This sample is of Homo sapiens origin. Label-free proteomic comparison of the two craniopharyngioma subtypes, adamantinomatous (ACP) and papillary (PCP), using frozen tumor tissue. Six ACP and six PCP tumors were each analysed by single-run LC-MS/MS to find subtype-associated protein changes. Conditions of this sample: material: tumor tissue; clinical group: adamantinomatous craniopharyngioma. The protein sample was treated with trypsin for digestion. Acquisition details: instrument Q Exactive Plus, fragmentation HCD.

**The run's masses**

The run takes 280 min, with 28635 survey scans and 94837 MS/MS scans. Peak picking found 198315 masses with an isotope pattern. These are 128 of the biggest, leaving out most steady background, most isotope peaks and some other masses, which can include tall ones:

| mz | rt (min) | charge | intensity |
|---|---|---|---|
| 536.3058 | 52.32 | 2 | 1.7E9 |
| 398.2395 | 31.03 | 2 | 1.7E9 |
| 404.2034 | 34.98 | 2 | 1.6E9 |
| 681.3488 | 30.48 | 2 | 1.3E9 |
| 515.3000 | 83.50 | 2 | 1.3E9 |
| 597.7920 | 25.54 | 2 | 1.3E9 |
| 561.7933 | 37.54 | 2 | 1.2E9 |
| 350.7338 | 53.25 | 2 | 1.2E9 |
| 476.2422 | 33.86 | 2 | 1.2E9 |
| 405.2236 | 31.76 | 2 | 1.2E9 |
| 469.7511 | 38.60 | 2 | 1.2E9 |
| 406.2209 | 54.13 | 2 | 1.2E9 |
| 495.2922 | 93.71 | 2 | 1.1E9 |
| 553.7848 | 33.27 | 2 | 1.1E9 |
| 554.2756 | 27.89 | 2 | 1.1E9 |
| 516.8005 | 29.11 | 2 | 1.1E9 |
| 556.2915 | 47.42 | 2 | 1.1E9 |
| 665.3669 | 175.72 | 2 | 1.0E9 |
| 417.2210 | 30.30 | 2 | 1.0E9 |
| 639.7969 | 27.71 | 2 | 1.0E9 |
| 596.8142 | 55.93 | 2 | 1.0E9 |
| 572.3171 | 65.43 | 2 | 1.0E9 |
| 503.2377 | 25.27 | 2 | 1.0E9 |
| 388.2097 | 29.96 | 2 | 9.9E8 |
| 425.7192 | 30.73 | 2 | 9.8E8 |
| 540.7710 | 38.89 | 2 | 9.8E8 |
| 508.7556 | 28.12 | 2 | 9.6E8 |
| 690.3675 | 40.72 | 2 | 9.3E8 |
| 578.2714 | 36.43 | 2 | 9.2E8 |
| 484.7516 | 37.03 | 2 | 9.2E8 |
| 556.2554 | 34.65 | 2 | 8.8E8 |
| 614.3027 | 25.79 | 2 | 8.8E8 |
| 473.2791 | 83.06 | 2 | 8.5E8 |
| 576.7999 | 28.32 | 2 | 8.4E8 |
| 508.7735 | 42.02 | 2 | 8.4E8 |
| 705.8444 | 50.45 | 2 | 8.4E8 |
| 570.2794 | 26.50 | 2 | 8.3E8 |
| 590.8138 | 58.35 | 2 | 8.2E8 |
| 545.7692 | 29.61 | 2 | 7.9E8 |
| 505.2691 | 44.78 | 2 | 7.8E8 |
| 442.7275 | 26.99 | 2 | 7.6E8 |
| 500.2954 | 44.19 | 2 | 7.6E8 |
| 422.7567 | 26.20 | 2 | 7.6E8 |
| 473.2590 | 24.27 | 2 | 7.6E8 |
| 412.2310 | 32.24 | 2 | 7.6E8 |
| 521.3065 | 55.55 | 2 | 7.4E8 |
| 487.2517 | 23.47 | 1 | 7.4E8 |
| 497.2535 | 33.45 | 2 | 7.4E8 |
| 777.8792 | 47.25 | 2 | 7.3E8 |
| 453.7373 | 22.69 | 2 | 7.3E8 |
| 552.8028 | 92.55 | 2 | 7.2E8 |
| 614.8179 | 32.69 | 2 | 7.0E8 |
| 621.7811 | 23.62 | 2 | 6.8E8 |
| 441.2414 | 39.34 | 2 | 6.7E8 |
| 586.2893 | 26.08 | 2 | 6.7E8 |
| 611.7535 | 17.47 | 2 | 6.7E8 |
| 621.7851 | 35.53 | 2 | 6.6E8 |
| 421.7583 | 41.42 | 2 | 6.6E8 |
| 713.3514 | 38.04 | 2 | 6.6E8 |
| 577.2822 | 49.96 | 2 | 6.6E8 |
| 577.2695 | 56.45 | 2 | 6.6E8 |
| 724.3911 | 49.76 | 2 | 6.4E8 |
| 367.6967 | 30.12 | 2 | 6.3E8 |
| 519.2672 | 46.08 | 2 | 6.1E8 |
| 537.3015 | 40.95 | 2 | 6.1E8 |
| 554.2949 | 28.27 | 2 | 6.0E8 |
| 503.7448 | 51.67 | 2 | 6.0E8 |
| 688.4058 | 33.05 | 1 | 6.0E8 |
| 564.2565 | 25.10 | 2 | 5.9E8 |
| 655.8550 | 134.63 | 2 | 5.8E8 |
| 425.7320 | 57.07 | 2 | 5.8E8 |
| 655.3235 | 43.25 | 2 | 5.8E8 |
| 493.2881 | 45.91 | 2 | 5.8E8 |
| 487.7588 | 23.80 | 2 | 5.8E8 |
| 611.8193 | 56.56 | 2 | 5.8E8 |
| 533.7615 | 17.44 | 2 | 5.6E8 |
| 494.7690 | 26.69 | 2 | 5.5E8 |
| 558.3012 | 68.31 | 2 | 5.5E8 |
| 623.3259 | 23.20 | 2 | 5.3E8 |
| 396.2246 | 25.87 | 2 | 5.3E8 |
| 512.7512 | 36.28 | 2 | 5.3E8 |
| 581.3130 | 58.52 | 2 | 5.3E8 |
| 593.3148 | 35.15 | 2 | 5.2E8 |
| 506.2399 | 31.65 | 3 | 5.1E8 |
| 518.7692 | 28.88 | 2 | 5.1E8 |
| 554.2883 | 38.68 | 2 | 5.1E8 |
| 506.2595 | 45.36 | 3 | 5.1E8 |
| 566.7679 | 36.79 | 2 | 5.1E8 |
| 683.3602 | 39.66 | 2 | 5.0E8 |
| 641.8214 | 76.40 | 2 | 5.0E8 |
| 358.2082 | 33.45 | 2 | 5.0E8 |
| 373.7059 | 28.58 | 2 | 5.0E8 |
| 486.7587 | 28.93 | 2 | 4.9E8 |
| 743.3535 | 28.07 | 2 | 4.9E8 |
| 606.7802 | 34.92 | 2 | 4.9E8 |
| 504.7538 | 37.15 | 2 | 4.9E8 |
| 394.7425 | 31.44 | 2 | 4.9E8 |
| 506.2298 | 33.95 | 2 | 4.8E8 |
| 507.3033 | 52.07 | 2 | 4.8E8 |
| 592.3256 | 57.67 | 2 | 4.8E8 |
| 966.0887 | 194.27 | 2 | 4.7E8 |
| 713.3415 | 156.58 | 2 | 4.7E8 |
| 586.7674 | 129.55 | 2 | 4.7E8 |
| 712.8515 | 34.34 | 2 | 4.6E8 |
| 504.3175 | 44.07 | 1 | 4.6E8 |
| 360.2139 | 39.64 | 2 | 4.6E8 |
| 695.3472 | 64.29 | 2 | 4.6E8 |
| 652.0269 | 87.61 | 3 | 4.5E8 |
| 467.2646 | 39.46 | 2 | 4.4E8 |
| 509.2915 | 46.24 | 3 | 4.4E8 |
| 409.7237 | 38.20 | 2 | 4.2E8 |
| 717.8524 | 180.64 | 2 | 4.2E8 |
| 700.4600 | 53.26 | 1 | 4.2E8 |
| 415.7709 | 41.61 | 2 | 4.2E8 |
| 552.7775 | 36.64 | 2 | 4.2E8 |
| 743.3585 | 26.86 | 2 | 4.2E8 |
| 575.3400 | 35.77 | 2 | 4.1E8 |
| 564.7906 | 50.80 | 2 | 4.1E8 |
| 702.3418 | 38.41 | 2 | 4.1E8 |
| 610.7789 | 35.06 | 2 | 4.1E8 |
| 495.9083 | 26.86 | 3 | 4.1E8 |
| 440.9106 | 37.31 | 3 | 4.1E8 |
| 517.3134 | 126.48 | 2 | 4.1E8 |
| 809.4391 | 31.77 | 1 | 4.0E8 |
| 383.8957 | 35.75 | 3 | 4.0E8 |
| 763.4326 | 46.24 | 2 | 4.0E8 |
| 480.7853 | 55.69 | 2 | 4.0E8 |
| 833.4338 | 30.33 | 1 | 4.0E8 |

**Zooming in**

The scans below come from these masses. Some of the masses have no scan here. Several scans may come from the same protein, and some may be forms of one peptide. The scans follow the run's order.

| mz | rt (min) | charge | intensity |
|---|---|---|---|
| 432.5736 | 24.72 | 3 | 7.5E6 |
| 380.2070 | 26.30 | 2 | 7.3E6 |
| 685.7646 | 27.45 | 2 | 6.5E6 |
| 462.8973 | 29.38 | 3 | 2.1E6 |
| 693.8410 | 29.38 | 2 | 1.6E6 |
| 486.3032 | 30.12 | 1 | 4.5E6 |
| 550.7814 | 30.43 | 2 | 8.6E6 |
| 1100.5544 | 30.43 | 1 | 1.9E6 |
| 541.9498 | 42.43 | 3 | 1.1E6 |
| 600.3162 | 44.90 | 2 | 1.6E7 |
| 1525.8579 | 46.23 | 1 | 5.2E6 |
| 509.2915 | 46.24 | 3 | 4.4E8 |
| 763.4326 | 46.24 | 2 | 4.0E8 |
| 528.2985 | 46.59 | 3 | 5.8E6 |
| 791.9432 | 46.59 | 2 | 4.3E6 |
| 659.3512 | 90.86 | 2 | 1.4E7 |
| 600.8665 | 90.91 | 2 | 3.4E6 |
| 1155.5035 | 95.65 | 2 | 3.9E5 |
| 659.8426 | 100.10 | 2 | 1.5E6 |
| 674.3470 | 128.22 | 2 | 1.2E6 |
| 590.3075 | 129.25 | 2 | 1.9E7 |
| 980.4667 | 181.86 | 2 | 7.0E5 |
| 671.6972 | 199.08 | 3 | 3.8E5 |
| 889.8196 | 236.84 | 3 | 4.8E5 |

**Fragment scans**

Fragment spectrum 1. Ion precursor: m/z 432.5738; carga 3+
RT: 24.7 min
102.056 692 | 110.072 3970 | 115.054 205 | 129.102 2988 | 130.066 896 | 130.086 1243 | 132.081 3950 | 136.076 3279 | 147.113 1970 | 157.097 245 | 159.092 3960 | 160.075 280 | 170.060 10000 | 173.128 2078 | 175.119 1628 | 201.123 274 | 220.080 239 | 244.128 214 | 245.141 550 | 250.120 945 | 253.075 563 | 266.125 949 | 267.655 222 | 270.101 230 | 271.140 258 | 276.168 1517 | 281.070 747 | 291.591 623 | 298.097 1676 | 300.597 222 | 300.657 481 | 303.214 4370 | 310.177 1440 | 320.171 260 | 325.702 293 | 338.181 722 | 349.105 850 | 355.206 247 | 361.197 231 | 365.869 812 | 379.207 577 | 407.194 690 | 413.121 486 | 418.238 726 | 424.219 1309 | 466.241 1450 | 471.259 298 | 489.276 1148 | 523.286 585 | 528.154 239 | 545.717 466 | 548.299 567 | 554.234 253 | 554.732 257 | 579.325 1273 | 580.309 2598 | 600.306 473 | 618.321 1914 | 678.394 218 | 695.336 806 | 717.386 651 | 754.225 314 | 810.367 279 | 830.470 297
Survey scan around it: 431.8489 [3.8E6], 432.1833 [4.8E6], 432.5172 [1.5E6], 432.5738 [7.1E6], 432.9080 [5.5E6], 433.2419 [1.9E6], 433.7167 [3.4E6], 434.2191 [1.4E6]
Fragment assignments: 147.113 = y1+ +K | 489.276 = y3+ +RE(cam) | 245.141 = y3++ | 618.321 = y4+ +E | 717.386 = y5+ +V | 548.299 = y8++ +HIQ | 365.869 = y8+++ | 201.123 = b2+ +SL | 338.181 = b3+ +H | 579.325 = b5+ +IQ | 678.394 = b6+ +V | 129.102 = y1-H2O+ | 130.086 = y1-NH3+ | 600.306 = y4-H2O+ | 300.657 = y4-H2O++ | 320.171 = b3-H2O+ | 173.128 = a2+ | 379.207 = HIQ internal | 102.056 = immonium E | 110.072 = immonium H
Putative IDs:
1. SLHIQVERE(cam)K: very low, 35%
2. SHLIQVERE(cam)K: very low, 25%
3. another sequence or form: low, 40%

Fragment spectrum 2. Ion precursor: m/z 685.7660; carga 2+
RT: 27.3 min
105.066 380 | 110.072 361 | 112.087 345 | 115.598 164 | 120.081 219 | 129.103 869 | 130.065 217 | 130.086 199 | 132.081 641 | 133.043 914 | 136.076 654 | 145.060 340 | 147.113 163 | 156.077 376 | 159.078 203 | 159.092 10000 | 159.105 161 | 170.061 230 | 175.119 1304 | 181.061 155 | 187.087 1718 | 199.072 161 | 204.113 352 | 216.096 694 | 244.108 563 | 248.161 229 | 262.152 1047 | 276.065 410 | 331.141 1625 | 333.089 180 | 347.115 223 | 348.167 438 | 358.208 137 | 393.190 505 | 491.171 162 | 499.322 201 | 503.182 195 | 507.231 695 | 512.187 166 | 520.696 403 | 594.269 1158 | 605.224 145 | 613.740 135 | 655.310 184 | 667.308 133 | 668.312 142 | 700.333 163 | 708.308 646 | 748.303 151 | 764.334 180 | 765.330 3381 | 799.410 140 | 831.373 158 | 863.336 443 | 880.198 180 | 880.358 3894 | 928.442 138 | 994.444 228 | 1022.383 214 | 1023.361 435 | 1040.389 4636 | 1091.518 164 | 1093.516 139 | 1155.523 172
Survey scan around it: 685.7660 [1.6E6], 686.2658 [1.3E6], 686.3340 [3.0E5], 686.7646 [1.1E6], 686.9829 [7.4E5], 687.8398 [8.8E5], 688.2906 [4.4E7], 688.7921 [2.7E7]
Fragment assignments: 175.119 = y1+ +R | 262.152 = y2+ +S | 393.190 = y3+ +M | 507.231 = y4+ +N | 594.269 = y5+ +S | 708.308 = y6+ +N | 765.330 = y7+ +G | 880.358 = y8+ +D | 1040.389 = y9+ +C(cam) | 520.696 = y9++ | 613.740 = y10++ +W | 145.060 = b2+ +SG | 331.141 = b3+ +W | 491.171 = b4+ +C(cam) | 748.303 = y7-NH3+ | 863.336 = y8-NH3+ | 1022.383 = y9-H2O+ | 1023.361 = y9-NH3+ | 512.187 = y9-NH3++ | 605.224 = y10-NH3++ | 244.108 = GW internal | 276.065 = C(cam)D internal | 333.089 = C(cam)DG internal | 347.115 = WC(cam) internal | 112.087 = immonium R-NH3 | 133.043 = immonium C(cam) | 159.092 = immonium W
Putative IDs:
1. SGWC(cam)DGNSNMSR: very high, 99%
Protein: Plakophilin-1 (PKP1, Q13835)

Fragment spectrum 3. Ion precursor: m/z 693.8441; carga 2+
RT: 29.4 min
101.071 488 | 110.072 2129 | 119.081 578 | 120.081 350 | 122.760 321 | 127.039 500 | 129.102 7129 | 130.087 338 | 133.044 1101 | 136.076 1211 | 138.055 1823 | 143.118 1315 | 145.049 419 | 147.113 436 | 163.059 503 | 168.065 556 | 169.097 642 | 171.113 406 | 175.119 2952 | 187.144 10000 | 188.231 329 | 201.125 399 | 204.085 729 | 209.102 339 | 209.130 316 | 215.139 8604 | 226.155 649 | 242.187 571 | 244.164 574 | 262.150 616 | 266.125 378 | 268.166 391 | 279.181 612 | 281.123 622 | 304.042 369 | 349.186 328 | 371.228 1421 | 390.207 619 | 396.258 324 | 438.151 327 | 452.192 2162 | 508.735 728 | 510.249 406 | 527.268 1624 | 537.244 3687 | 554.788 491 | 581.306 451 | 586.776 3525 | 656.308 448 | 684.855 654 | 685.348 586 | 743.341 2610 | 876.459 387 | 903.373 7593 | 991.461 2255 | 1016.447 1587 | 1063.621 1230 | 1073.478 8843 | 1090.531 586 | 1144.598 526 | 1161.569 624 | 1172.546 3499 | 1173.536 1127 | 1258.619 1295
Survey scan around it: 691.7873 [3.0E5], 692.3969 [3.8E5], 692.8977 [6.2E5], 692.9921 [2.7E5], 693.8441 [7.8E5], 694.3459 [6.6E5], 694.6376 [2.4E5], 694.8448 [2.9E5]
Fragment assignments: 175.119 = y1+ +R | 262.150 = y2+ +S | 390.207 = y3+ +Q | 527.268 = y4+ +H | 656.308 = y5+ +E | 743.341 = y6+ +S | 903.373 = y7+ +C(cam) | 452.192 = y7++ | 1016.447 = y8+ +I | 508.735 = y8++ | 1073.478 = y9+ +G | 537.244 = y9++ | 1172.546 = y10+ +V | 586.776 = y10++ | 215.139 = b2+ +TL | 371.228 = b4+ +VG | 187.144 = a2+ | 143.118 = GI-CO internal | 171.113 = GI internal | 266.125 = HQ internal | 101.071 = immonium Q | 110.072 = immonium H | 133.044 = immonium C(cam)
Putative IDs:
1. TLVGIC(cam)SEHQSR: very high, 99%
Protein: Protein unc-45 homolog A (UNC45A, Q9H3U1)

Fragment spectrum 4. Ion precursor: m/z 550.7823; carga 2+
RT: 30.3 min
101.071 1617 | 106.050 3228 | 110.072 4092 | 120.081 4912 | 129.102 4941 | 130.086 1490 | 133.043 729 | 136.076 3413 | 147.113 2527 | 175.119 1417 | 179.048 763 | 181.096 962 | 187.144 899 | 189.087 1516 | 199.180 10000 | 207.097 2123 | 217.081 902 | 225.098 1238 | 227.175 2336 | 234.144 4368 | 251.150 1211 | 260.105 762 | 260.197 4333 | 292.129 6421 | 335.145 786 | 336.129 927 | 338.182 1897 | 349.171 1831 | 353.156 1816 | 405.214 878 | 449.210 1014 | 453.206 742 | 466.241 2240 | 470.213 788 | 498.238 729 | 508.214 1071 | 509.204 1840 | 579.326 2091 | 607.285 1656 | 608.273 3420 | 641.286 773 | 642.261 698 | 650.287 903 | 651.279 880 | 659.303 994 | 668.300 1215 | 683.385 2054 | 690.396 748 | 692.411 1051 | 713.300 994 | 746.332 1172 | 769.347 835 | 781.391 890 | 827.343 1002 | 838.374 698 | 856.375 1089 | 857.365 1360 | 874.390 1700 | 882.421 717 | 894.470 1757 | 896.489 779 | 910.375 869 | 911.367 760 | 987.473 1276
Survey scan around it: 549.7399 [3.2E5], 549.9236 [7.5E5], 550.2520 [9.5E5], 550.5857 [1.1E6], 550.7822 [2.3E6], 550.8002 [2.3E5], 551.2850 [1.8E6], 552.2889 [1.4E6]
Fragment assignments: 106.050 = y1+ +S | 207.097 = y2+ +T | 659.303 = y6+ | 746.332 = y7+ +S | 874.390 = y8+ +Q | 987.473 = y9+ +L | 227.175 = b2+ +IL | 579.326 = b5+ +QSH | 692.411 = b6+ +I | 894.470 = b8+ +SD | 189.087 = y2-H2O+ | 641.286 = y6-H2O+ | 856.375 = y8-H2O+ | 857.365 = y8-NH3+ | 199.180 = a2+ | 335.145 = QSH-H2O internal | 338.182 = SHI internal | 353.156 = QSH internal | 466.241 = LQSH internal | 101.071 = immonium Q | 110.072 = immonium H
Putative IDs:
1. ILQSHISDTS: very high, 99%
Protein: Keratin, type II cuticular Hb1 (KRT81, Q14533) (or a close relative)

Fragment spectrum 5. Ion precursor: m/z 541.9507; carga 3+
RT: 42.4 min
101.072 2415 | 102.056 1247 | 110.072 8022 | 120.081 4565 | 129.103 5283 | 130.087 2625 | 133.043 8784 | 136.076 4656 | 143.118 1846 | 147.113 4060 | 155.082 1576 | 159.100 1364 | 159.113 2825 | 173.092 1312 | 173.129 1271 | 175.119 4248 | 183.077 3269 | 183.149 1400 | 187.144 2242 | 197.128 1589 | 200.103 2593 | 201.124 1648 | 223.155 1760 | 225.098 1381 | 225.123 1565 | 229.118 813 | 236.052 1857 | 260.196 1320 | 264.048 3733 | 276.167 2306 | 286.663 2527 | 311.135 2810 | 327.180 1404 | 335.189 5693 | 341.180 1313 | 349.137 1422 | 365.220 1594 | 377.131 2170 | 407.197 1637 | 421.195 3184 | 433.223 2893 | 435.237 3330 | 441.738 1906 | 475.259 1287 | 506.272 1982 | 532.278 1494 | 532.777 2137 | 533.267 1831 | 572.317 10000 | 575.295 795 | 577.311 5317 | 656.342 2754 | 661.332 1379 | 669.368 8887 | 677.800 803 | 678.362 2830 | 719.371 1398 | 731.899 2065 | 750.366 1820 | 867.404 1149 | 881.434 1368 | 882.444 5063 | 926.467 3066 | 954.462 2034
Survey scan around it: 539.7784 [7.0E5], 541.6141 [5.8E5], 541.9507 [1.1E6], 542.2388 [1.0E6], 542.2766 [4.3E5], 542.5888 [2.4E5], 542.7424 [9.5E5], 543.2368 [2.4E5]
Fragment assignments: 175.119 = y1+ +R | 475.259 = y5+ | 572.317 = y6+ +P | 286.663 = y6++ | 669.368 = y7+ +P | 335.189 = y7++ | 731.899 = y14++ | 341.180 = b6++ | 421.195 = b7++ +C(cam) | 954.462 = b8+ +L | 133.043 = a1+ | 926.467 = a8+ | 365.220 = LPPG internal | 678.362 = PIC(cam)LPP internal
Putative IDs:
1. C(cam)PGRPIC(cam)LPPGGSVR at M+1: very high, 99%
Protein: Cadherin EGF LAG seven-pass G-type receptor 1 (CELSR1, Q9NYQ6)

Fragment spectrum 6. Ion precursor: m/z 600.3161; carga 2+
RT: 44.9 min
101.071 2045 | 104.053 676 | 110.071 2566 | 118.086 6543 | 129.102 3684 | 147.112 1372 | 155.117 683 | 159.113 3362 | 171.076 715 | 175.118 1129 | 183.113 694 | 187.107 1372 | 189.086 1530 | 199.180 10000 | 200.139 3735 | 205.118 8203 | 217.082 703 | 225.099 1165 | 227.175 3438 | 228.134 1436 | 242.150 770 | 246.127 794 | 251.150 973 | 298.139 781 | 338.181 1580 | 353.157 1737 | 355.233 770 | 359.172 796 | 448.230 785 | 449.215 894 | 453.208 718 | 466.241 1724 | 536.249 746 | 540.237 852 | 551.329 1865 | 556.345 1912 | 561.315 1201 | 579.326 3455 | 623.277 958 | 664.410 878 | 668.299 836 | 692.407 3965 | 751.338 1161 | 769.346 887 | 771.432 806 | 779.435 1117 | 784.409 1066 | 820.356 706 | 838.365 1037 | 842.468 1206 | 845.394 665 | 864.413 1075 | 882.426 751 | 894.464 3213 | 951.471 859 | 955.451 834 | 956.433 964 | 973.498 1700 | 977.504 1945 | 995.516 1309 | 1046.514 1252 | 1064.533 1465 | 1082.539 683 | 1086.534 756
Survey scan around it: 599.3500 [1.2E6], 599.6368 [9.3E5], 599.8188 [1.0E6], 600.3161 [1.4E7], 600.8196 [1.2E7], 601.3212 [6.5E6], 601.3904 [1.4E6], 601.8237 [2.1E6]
Compared with scan 4, the neutral mass is about 99.07 Da heavier. The peaks in common include that scan's b2+, b5+, b6+ and b8+. Moved by the same mass: that scan's y1+ to 205.118 (y2+ here), y7+ to 845.394 (y8+ here), y9+ to 1086.534 (y10+ here).
Fragment assignments: 118.086 = y1+ +V | 205.118 = y2+ +S | 845.394 = y8+ | 1086.534 = y10+ +LQ | 227.175 = b2+ +IL | 355.233 = b3+ +Q | 579.326 = b5+ +SH | 692.407 = b6+ +I | 779.435 = b7+ +S | 894.464 = b8+ +D | 995.516 = b9+ +T | 1082.539 = b10+ +S | 187.107 = y2-H2O+ | 955.451 = y9-H2O+ | 956.433 = y9-NH3+ | 561.315 = b5-H2O+ | 977.504 = b9-H2O+ | 1064.533 = b10-H2O+ | 199.180 = a2+ | 551.329 = a5+ | 664.410 = a6+ | 171.076 = TS-H2O internal | 189.086 = TS internal | 217.082 = DT internal | 225.099 = SH internal | 242.150 = LQ internal | 251.150 = HI internal | 338.181 = SHI internal | 353.157 = QSH internal | 453.208 = HISD internal | 466.241 = LQSH internal | 101.071 = immonium Q | 110.071 = immonium H
Putative IDs:
1. ILQSHISDTSV: very high, 99%
Protein: Keratin, type II cuticular Hb1 (KRT81, Q14533) (or a close relative)

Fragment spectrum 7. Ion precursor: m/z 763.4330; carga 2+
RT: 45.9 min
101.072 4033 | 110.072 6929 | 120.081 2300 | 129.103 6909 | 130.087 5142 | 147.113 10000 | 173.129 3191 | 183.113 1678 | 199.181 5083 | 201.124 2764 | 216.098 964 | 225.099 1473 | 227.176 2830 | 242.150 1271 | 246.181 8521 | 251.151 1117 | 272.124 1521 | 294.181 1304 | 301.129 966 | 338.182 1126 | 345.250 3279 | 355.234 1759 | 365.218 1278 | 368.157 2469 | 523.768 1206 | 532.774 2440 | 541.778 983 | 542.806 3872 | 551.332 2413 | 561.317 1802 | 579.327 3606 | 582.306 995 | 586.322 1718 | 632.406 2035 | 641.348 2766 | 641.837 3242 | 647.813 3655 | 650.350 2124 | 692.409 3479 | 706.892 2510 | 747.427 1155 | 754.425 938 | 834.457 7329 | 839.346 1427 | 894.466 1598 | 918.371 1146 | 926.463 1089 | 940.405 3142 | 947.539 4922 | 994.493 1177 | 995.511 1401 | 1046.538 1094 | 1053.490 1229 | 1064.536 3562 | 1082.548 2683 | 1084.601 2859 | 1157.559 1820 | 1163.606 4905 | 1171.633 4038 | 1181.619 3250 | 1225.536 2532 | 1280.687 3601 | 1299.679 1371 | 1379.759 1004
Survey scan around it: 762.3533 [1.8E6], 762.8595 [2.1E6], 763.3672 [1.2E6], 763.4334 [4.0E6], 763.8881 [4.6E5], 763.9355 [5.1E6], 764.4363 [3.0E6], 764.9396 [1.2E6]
Relative to scan 6, the neutral mass is about 326.23 Da heavier. Recurring here: that scan's b2+, b3+, b5+, b6+, b8+, b9+ and b10+. Shifted by that mass: that scan's y8+ to 1171.633 (y11+ here).
Fragment assignments: 147.113 = y1+ +K | 246.181 = y2+ +V | 345.250 = y3+ +V | 747.427 = y7+ | 834.457 = y8+ +S | 947.539 = y9+ +I | 1084.601 = y10+ +H | 542.806 = y10++ | 1171.633 = y11+ +S | 586.322 = y11++ | 650.350 = y12++ +Q | 706.892 = y13++ +L | 227.176 = b2+ +IL | 355.234 = b3+ +Q | 579.327 = b5+ +SH | 692.409 = b6+ +I | 894.466 = b8+ +SD | 995.511 = b9+ +T | 1082.548 = b10+ +S | 541.778 = b10++ | 1181.619 = b11+ +V | 1280.687 = b12+ +V | 1379.759 = b13+ +V | 129.103 = y1-H2O+ | 130.087 = y1-NH3+ | 641.348 = y12-H2O++ | 641.837 = y12-NH3++ | 561.317 = b5-H2O+ | 1064.536 = b10-H2O+ | 532.774 = b10-H2O++ | 1163.606 = b11-H2O+ | 582.306 = b11-H2O++ | 199.181 = a2+ | 551.332 = a5+ | 754.425 = p-H2O++ | 173.129 = IS-CO internal | 183.113 = IS-H2O internal | 201.124 = IS internal | 216.098 = QS internal | 225.099 = SH internal | 242.150 = LQ internal | 251.151 = HI internal | 338.182 = SHI internal | 101.072 = immonium Q | 110.072 = immonium H
Putative IDs:
1. ILQSHISDTSVVVK: very high, 99%
Protein: Keratin, type II cuticular Hb1 (KRT81, Q14533) (or a close relative)

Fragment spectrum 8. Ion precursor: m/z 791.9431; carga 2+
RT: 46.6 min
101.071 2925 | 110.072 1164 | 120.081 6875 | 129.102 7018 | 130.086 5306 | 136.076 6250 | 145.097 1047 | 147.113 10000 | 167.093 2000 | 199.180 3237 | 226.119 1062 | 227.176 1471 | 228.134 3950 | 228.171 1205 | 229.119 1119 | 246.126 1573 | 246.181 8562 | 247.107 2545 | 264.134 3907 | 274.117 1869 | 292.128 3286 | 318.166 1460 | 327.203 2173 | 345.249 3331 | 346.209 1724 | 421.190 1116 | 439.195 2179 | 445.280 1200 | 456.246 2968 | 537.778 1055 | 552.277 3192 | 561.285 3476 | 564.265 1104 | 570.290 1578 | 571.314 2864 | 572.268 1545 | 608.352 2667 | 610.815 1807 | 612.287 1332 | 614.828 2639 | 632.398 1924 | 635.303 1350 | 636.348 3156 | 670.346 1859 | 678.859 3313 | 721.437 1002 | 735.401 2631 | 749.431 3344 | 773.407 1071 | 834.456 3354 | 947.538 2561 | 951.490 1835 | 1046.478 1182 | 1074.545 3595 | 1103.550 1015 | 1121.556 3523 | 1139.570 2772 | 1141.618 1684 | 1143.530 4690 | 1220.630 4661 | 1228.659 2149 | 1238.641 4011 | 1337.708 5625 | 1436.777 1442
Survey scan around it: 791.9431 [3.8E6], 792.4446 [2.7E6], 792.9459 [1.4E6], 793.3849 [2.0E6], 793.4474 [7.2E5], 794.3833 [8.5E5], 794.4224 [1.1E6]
Against scan 7, this peptide measures about 57.02 Da heavier. Shared peaks include scan 7's b2+, y1+, y2+, y3+, y8+ and y9+. Shifted by that mass, divided by the ion's charge: scan 7's b5+ to 636.348, b6+ to 749.431, b8+ to 951.490, b10+ to 1139.570, b10++ to 570.290.
Fragment assignments: 147.113 = y1+ +K | 246.181 = y2+ +V | 345.249 = y3+ +V | 632.398 = y6+ +TSV | 834.456 = y8+ +SD | 947.538 = y9+ +I | 1141.618 = y10+ +H(cam) | 571.314 = y10++ | 1228.659 = y11+ +S | 614.828 = y11++ | 678.859 = y12++ +Q | 735.401 = y13++ +L | 227.176 = b2+ +IL | 636.348 = b5+ +QSH(cam) | 749.431 = b6+ +I | 951.490 = b8+ +SD | 1139.570 = b10+ +TS | 570.290 = b10++ | 1238.641 = b11+ +V | 1337.708 = b12+ +V | 1436.777 = b13+ +V | 129.102 = y1-H2O+ | 130.086 = y1-NH3+ | 228.171 = y2-H2O+ | 670.346 = y12-NH3++ | 1121.556 = b10-H2O+ | 561.285 = b10-H2O++ | 1220.630 = b11-H2O+ | 610.815 = b11-H2O++ | 199.180 = a2+ | 608.352 = a5+ | 721.437 = a6+ | 101.071 = immonium Q | 110.072 = immonium H
Putative IDs:
1. ILQSH(cam)ISDTSVVVK: high, 90%
Protein: Keratin, type II cuticular Hb1 (KRT81, Q14533) (or a close relative)

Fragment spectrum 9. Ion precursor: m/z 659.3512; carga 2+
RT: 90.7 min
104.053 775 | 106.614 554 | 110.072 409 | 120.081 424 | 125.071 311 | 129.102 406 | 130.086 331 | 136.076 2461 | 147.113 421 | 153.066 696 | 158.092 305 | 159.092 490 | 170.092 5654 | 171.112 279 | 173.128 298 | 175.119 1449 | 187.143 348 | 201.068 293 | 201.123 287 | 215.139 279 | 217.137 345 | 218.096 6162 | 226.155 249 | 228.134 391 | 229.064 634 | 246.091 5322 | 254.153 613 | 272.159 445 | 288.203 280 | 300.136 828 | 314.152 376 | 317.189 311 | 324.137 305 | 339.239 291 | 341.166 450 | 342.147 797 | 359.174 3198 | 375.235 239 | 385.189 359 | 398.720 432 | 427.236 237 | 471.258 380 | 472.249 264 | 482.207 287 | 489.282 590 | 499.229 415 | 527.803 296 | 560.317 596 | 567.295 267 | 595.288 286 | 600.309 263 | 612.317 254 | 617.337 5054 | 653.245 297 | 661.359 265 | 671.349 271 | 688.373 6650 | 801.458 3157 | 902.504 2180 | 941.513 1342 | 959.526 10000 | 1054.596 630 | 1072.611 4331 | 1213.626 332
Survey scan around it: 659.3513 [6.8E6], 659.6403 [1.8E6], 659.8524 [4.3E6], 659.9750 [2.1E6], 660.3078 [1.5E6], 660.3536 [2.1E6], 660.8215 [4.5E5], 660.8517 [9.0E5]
Fragment assignments: 175.119 = y1+ +R | 288.203 = y2+ +L | 375.235 = y3+ +S | 489.282 = y4+ +N | 560.317 = y5+ +A | 617.337 = y6+ +G | 688.373 = y7+ +A | 801.458 = y8+ +L | 902.504 = y9+ +T | 959.526 = y10+ +G | 1072.611 = y11+ +L | 246.091 = b2+ +NM | 359.174 = b3+ +L | 158.092 = y1-NH3+ | 472.249 = y4-NH3+ | 600.309 = y6-NH3+ | 671.349 = y7-NH3+ | 941.513 = y10-H2O+ | 1054.596 = y11-H2O+ | 527.803 = y11-H2O++ | 229.064 = b2-NH3+ | 341.166 = b3-H2O+ | 342.147 = b3-NH3+ | 499.229 = b5-H2O+ | 612.317 = b6-H2O+ | 218.096 = a2+ | 171.112 = LG internal | 173.128 = SL-CO internal | 187.143 = TL-CO internal | 201.123 = SL internal | 215.139 = TL internal | 272.159 = LGT internal | 104.053 = immonium M
Putative IDs:
1. NMLGTLAGANSLR: very high, 99%
Protein: Plakophilin-1 (PKP1, Q13835)

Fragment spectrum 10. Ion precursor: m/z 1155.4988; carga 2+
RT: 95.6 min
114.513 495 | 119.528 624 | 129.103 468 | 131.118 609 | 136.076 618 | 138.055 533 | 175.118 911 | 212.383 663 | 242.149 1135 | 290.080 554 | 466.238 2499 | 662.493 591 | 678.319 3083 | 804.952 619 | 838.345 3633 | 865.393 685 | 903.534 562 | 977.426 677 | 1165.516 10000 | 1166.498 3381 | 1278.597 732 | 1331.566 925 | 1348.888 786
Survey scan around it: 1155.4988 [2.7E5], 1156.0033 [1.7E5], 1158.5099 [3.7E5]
Fragment assignments: 175.118 = y1+ +R | 466.238 = y3+ +YQ | 678.319 = y5+ +PD | 838.345 = y6+ +C(cam) | 1165.516 = y9+ +PMV | 1278.597 = y10+ +I | 242.149 = b2+ +IQ | 290.080 = C(cam)E internal | 136.076 = immonium Y
Putative IDs:
1. IQEQC(cam)EQDIPMVC(cam)PDYQR at M+1: low, 60%
2. IQEQ(deam)C(cam)EQDIPMVC(cam)PDYQR: very low, 15%
3. IQEQC(cam)EQ(deam)DIPMVC(cam)PDYQR: very low, 15%
Protein: Keratin, type I cytoskeletal 40 (KRT40, Q6A162) (or a close relative)

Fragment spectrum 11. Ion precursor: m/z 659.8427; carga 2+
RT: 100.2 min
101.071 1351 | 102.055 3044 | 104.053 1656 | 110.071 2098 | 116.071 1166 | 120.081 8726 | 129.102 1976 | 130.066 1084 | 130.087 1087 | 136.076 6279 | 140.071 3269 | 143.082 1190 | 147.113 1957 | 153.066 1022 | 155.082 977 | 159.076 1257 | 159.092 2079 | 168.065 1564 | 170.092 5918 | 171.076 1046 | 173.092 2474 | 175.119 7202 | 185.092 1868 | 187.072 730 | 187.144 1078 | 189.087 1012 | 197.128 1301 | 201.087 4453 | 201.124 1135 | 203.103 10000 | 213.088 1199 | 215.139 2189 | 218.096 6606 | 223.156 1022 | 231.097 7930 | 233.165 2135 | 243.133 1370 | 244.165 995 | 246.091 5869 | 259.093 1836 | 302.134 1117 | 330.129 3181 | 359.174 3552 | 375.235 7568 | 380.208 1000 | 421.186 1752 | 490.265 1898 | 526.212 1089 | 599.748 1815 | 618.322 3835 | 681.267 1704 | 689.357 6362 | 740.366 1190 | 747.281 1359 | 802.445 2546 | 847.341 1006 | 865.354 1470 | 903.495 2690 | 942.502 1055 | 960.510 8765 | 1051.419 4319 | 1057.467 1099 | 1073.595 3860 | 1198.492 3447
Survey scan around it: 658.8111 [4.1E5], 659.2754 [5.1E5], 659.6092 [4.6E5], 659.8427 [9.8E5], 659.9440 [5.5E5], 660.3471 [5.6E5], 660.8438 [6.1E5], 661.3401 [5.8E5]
Against scan 9, the neutral mass is about 0.98 Da heavier. The peaks in common include that scan's b2+, b3+, y1+ and y3+. Shifted by that mass: that scan's y4+ to 490.265, y6+ to 618.322, y7+ to 689.357, y8+ to 802.445, y9+ to 903.495.
Fragment assignments: 175.119 = y1+ +R | 375.235 = y3+ +SL | 490.265 = y4+ +N(deam) | 618.322 = y6+ +GA | 689.357 = y7+ +A | 802.445 = y8+ +L | 903.495 = y9+ +T | 960.510 = y10+ +G | 1073.595 = y11+ +L | 246.091 = b2+ +NM | 359.174 = b3+ +L | 942.502 = y10-H2O+ | 218.096 = a2+ | 104.053 = immonium M
Putative IDs:
1. NMLGTLAGAN(deam)SLR: very high, 99%
Protein: Plakophilin-1 (PKP1, Q13835)

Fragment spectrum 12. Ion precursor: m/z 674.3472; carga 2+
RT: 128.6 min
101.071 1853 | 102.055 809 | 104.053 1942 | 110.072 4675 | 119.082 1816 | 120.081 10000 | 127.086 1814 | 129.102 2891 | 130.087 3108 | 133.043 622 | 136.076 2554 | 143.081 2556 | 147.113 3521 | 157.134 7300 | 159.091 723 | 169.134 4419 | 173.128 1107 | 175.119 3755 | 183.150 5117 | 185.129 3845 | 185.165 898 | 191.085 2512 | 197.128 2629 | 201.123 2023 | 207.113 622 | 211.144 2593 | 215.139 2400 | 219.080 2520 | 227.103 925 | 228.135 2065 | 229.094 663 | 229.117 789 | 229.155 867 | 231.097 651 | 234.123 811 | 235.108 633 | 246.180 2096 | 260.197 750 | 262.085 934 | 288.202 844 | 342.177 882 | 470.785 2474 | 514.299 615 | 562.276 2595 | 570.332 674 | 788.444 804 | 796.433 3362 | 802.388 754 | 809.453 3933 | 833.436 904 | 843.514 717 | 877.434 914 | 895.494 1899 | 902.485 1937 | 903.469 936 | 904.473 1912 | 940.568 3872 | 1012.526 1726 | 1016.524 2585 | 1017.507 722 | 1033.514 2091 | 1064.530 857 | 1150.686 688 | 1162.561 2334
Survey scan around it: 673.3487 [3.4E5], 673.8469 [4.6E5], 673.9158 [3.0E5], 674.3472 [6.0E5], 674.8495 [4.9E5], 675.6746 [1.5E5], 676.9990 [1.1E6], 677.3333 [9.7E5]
Fragment assignments: 175.119 = y1+ +R | 562.276 = y4+ +NLC(cam) | 788.444 = y6+ +II | 902.485 = y7+ +N | 1016.524 = y8+ +N | 219.080 = b2+ +SM | 191.085 = a2+ | 104.053 = immonium M | 133.043 = immonium C(cam)
Putative IDs:
1. SMLNNIINLC(cam)R: high, 85%
2. another sequence or form: very low, 15%
Protein: Plakophilin-1 (PKP1, Q13835)

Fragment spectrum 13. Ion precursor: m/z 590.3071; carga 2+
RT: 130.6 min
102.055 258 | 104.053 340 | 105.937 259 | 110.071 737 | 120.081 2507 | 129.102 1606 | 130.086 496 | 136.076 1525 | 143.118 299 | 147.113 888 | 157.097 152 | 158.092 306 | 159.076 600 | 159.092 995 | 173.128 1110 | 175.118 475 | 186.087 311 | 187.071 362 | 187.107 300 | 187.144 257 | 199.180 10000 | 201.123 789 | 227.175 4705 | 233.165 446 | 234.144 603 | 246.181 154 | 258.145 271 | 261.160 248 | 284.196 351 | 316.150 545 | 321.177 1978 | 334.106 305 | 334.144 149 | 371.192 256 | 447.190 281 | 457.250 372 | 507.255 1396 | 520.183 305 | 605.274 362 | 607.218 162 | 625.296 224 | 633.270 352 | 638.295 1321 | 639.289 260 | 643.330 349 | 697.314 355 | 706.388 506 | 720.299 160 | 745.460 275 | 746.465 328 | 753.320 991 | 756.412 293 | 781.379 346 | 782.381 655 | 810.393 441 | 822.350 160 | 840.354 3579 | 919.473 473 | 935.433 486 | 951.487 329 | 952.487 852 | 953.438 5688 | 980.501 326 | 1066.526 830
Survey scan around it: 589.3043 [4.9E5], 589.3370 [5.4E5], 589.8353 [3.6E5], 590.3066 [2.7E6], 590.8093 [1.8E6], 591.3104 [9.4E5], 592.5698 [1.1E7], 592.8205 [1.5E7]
Fragment assignments: 147.113 = y1+ +K | 234.144 = y2+ +S | 321.177 = y3+ +S | 507.255 = y4+ +W | 638.295 = y5+ +M | 753.320 = y6+ +D | 840.354 = y7+ +S | 953.438 = y8+ +L | 1066.526 = y9+ +L | 227.175 = b2+ +LL | 129.102 = y1-H2O+ | 130.086 = y1-NH3+ | 822.350 = y7-H2O+ | 935.433 = y8-H2O+ | 199.180 = a2+ | 173.128 = LS-CO internal | 201.123 = LS internal | 316.150 = LSD internal | 334.106 = SDM internal | 447.190 = LSDM internal | 520.183 = SDMW internal | 104.053 = immonium M | 159.092 = immonium W
Putative IDs:
1. LLLSDMWSSK: very high, 99%
Protein: Plakophilin-1 (PKP1, Q13835)

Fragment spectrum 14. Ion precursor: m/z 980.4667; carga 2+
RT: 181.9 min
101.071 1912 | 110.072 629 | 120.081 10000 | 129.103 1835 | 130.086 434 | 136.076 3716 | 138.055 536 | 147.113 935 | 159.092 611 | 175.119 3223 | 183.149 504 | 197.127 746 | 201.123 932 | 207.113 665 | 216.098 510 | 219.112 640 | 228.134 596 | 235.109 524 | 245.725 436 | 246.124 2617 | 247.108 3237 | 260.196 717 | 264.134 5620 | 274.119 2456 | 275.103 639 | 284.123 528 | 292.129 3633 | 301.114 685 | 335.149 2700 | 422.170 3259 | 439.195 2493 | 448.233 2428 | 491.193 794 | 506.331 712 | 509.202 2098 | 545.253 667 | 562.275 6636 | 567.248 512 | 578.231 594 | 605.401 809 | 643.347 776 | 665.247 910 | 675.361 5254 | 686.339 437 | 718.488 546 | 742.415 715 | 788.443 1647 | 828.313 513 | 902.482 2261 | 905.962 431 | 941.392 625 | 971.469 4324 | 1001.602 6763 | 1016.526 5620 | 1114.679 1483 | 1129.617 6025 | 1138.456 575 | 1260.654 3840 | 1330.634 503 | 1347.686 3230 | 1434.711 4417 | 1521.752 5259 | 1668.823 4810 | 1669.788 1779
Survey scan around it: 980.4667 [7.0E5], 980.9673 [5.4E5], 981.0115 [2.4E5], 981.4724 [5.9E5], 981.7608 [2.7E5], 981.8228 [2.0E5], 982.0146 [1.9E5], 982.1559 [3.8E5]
Compared with scan 12, this peptide measures about 612.24 Da heavier. Recurring here: scan 12's y1+, y4+, y6+, y7+ and y8+.
Fragment assignments: 175.119 = y1+ +R | 335.149 = y2+ +C(cam) | 448.233 = y3+ +L | 562.275 = y4+ +N | 675.361 = y5+ +I | 788.443 = y6+ +I | 902.482 = y7+ +N | 1016.526 = y8+ +N | 1129.617 = y9+ +L | 1260.654 = y10+ +M | 1347.686 = y11+ +S | 1434.711 = y12+ +S | 1521.752 = y13+ +S | 1668.823 = y14+ +F | 292.129 = b2+ +QY | 439.195 = b3+ +F | 545.253 = y4-NH3+ | 274.119 = b2-H2O+ | 275.103 = b2-NH3+ | 422.170 = b3-NH3+ | 509.202 = b4-NH3+ | 101.071 = a1+ | 264.134 = a2+ | 971.469 = p-H2O++ | 207.113 = FS-CO internal | 228.134 = LN internal | 235.109 = FS internal | 120.081 = immonium F | 136.076 = immonium Y
Putative IDs:
1. QYFSSSMLNNIINLC(cam)R: high, 90%
Protein: Plakophilin-1 (PKP1, Q13835)

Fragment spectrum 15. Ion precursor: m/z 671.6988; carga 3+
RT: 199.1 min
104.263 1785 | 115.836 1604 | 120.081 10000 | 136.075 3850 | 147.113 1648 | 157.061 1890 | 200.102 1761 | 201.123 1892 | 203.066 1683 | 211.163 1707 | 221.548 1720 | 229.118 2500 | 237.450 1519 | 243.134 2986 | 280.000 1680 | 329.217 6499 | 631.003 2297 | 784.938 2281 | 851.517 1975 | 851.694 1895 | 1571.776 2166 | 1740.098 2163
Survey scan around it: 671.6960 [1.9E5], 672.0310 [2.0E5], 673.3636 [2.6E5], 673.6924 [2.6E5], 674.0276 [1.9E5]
Fragment assignments: no assignments
Putative IDs: unassigned

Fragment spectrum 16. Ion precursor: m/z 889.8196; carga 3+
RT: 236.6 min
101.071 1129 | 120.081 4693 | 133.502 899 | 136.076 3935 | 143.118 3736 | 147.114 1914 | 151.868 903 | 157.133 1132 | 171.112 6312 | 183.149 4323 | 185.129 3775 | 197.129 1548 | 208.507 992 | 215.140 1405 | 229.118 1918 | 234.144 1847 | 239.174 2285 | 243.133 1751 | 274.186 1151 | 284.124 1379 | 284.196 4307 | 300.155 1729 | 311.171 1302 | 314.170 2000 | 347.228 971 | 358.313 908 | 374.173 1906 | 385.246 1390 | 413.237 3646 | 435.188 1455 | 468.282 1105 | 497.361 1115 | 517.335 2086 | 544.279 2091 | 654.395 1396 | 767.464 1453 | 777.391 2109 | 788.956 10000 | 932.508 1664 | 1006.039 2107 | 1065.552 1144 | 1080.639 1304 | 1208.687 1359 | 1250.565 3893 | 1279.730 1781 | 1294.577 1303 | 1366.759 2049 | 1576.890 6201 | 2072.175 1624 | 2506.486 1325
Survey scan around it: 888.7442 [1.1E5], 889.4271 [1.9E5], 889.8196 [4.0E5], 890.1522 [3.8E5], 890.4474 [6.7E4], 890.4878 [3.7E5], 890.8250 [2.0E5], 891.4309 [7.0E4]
Fragment assignments: 147.114 = y1+ +K | 234.144 = y2+ +S | 347.228 = y3+ +L | 517.335 = y5+ +GL | 654.395 = y6+ +H | 767.464 = y7+ +L | 1080.639 = y10+ +EAL | 1208.687 = y11+ +Q | 1279.730 = y12+ +A | 1366.759 = y13+ +S | 1576.890 = y15+ +PI | 788.956 = y15++ | 932.508 = y18++ +TGE | 1006.039 = y19++ +F | 171.112 = b2+ +VA | 284.196 = b3+ +L | 413.237 = b4+ +E | 544.279 = b5+ +M | 143.118 = a2+ | 385.246 = a4+ | 157.133 = AL-CO internal | 185.129 = AL internal | 215.140 = LE-CO internal | 243.133 = LE internal | 284.124 = GEP internal | 314.170 = ALE internal | 374.173 = LEM internal | 435.188 = FTGE internal | 101.071 = immonium Q | 120.081 = immonium F
Putative IDs:
1. VALEMLFTGEPISAQEALLHGLLSK: very high, 99%
Protein: Enoyl-CoA hydratase domain-containing protein 3, mitochondrial (ECHDC3, Q96DC8)

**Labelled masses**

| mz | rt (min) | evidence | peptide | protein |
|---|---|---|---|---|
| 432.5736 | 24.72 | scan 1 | SLHIQVERE(cam)K (only a guess) | - |
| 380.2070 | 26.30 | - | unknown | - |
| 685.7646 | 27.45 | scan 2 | SGWC(cam)DGNSNMSR | PKP1 |
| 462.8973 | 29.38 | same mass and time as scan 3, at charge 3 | TLVGIC(cam)SEHQSR | UNC45A |
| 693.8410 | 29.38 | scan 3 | TLVGIC(cam)SEHQSR | UNC45A |
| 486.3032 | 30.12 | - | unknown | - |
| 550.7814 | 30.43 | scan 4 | ILQSHISDTS | KRT81 (or a close relative) |
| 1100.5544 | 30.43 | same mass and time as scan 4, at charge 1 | ILQSHISDTS | KRT81 (or a close relative) |
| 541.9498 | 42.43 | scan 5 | C(cam)PGRPIC(cam)LPPGGSVR at M+1 | CELSR1 |
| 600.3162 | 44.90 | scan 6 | ILQSHISDTSV | KRT81 (or a close relative) |
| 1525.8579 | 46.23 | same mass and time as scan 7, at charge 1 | ILQSHISDTSVVVK | KRT81 (or a close relative) |
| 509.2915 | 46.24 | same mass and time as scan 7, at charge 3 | ILQSHISDTSVVVK | KRT81 (or a close relative) |
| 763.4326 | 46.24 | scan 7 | ILQSHISDTSVVVK | KRT81 (or a close relative) |
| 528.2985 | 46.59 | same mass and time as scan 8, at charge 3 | ILQSH(cam)ISDTSVVVK | KRT81 (or a close relative) |
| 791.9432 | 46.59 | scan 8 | ILQSH(cam)ISDTSVVVK | KRT81 (or a close relative) |
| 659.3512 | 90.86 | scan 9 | NMLGTLAGANSLR | PKP1 |
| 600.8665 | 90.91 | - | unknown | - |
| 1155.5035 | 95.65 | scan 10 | IQEQC(cam)EQDIPMVC(cam)PDYQR at M+1 (uncertain) | KRT40 (or a close relative) |
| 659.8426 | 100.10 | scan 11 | NMLGTLAGAN(deam)SLR | PKP1 |
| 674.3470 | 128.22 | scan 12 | SMLNNIINLC(cam)R | PKP1 |
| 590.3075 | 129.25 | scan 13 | LLLSDMWSSK | PKP1 |
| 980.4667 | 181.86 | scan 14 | QYFSSSMLNNIINLC(cam)R | PKP1 |
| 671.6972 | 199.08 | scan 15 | unknown | - |
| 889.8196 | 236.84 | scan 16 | VALEMLFTGEPISAQEALLHGLLSK | ECHDC3 |

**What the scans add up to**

- Scans 2, 9, 11, 12, 13 and 14: 5 peptides of Plakophilin-1 (PKP1, Q13835). These scans cover residues 384-395, 678-693, 706-715 and 729-741 of its 747 residues.
- Scans 4, 6, 7 and 8: 3 peptides of Keratin, type II cuticular Hb1 (KRT81, Q14533). These scans cover residues 249-262 of its 505 residues. Each could also come from a close relative.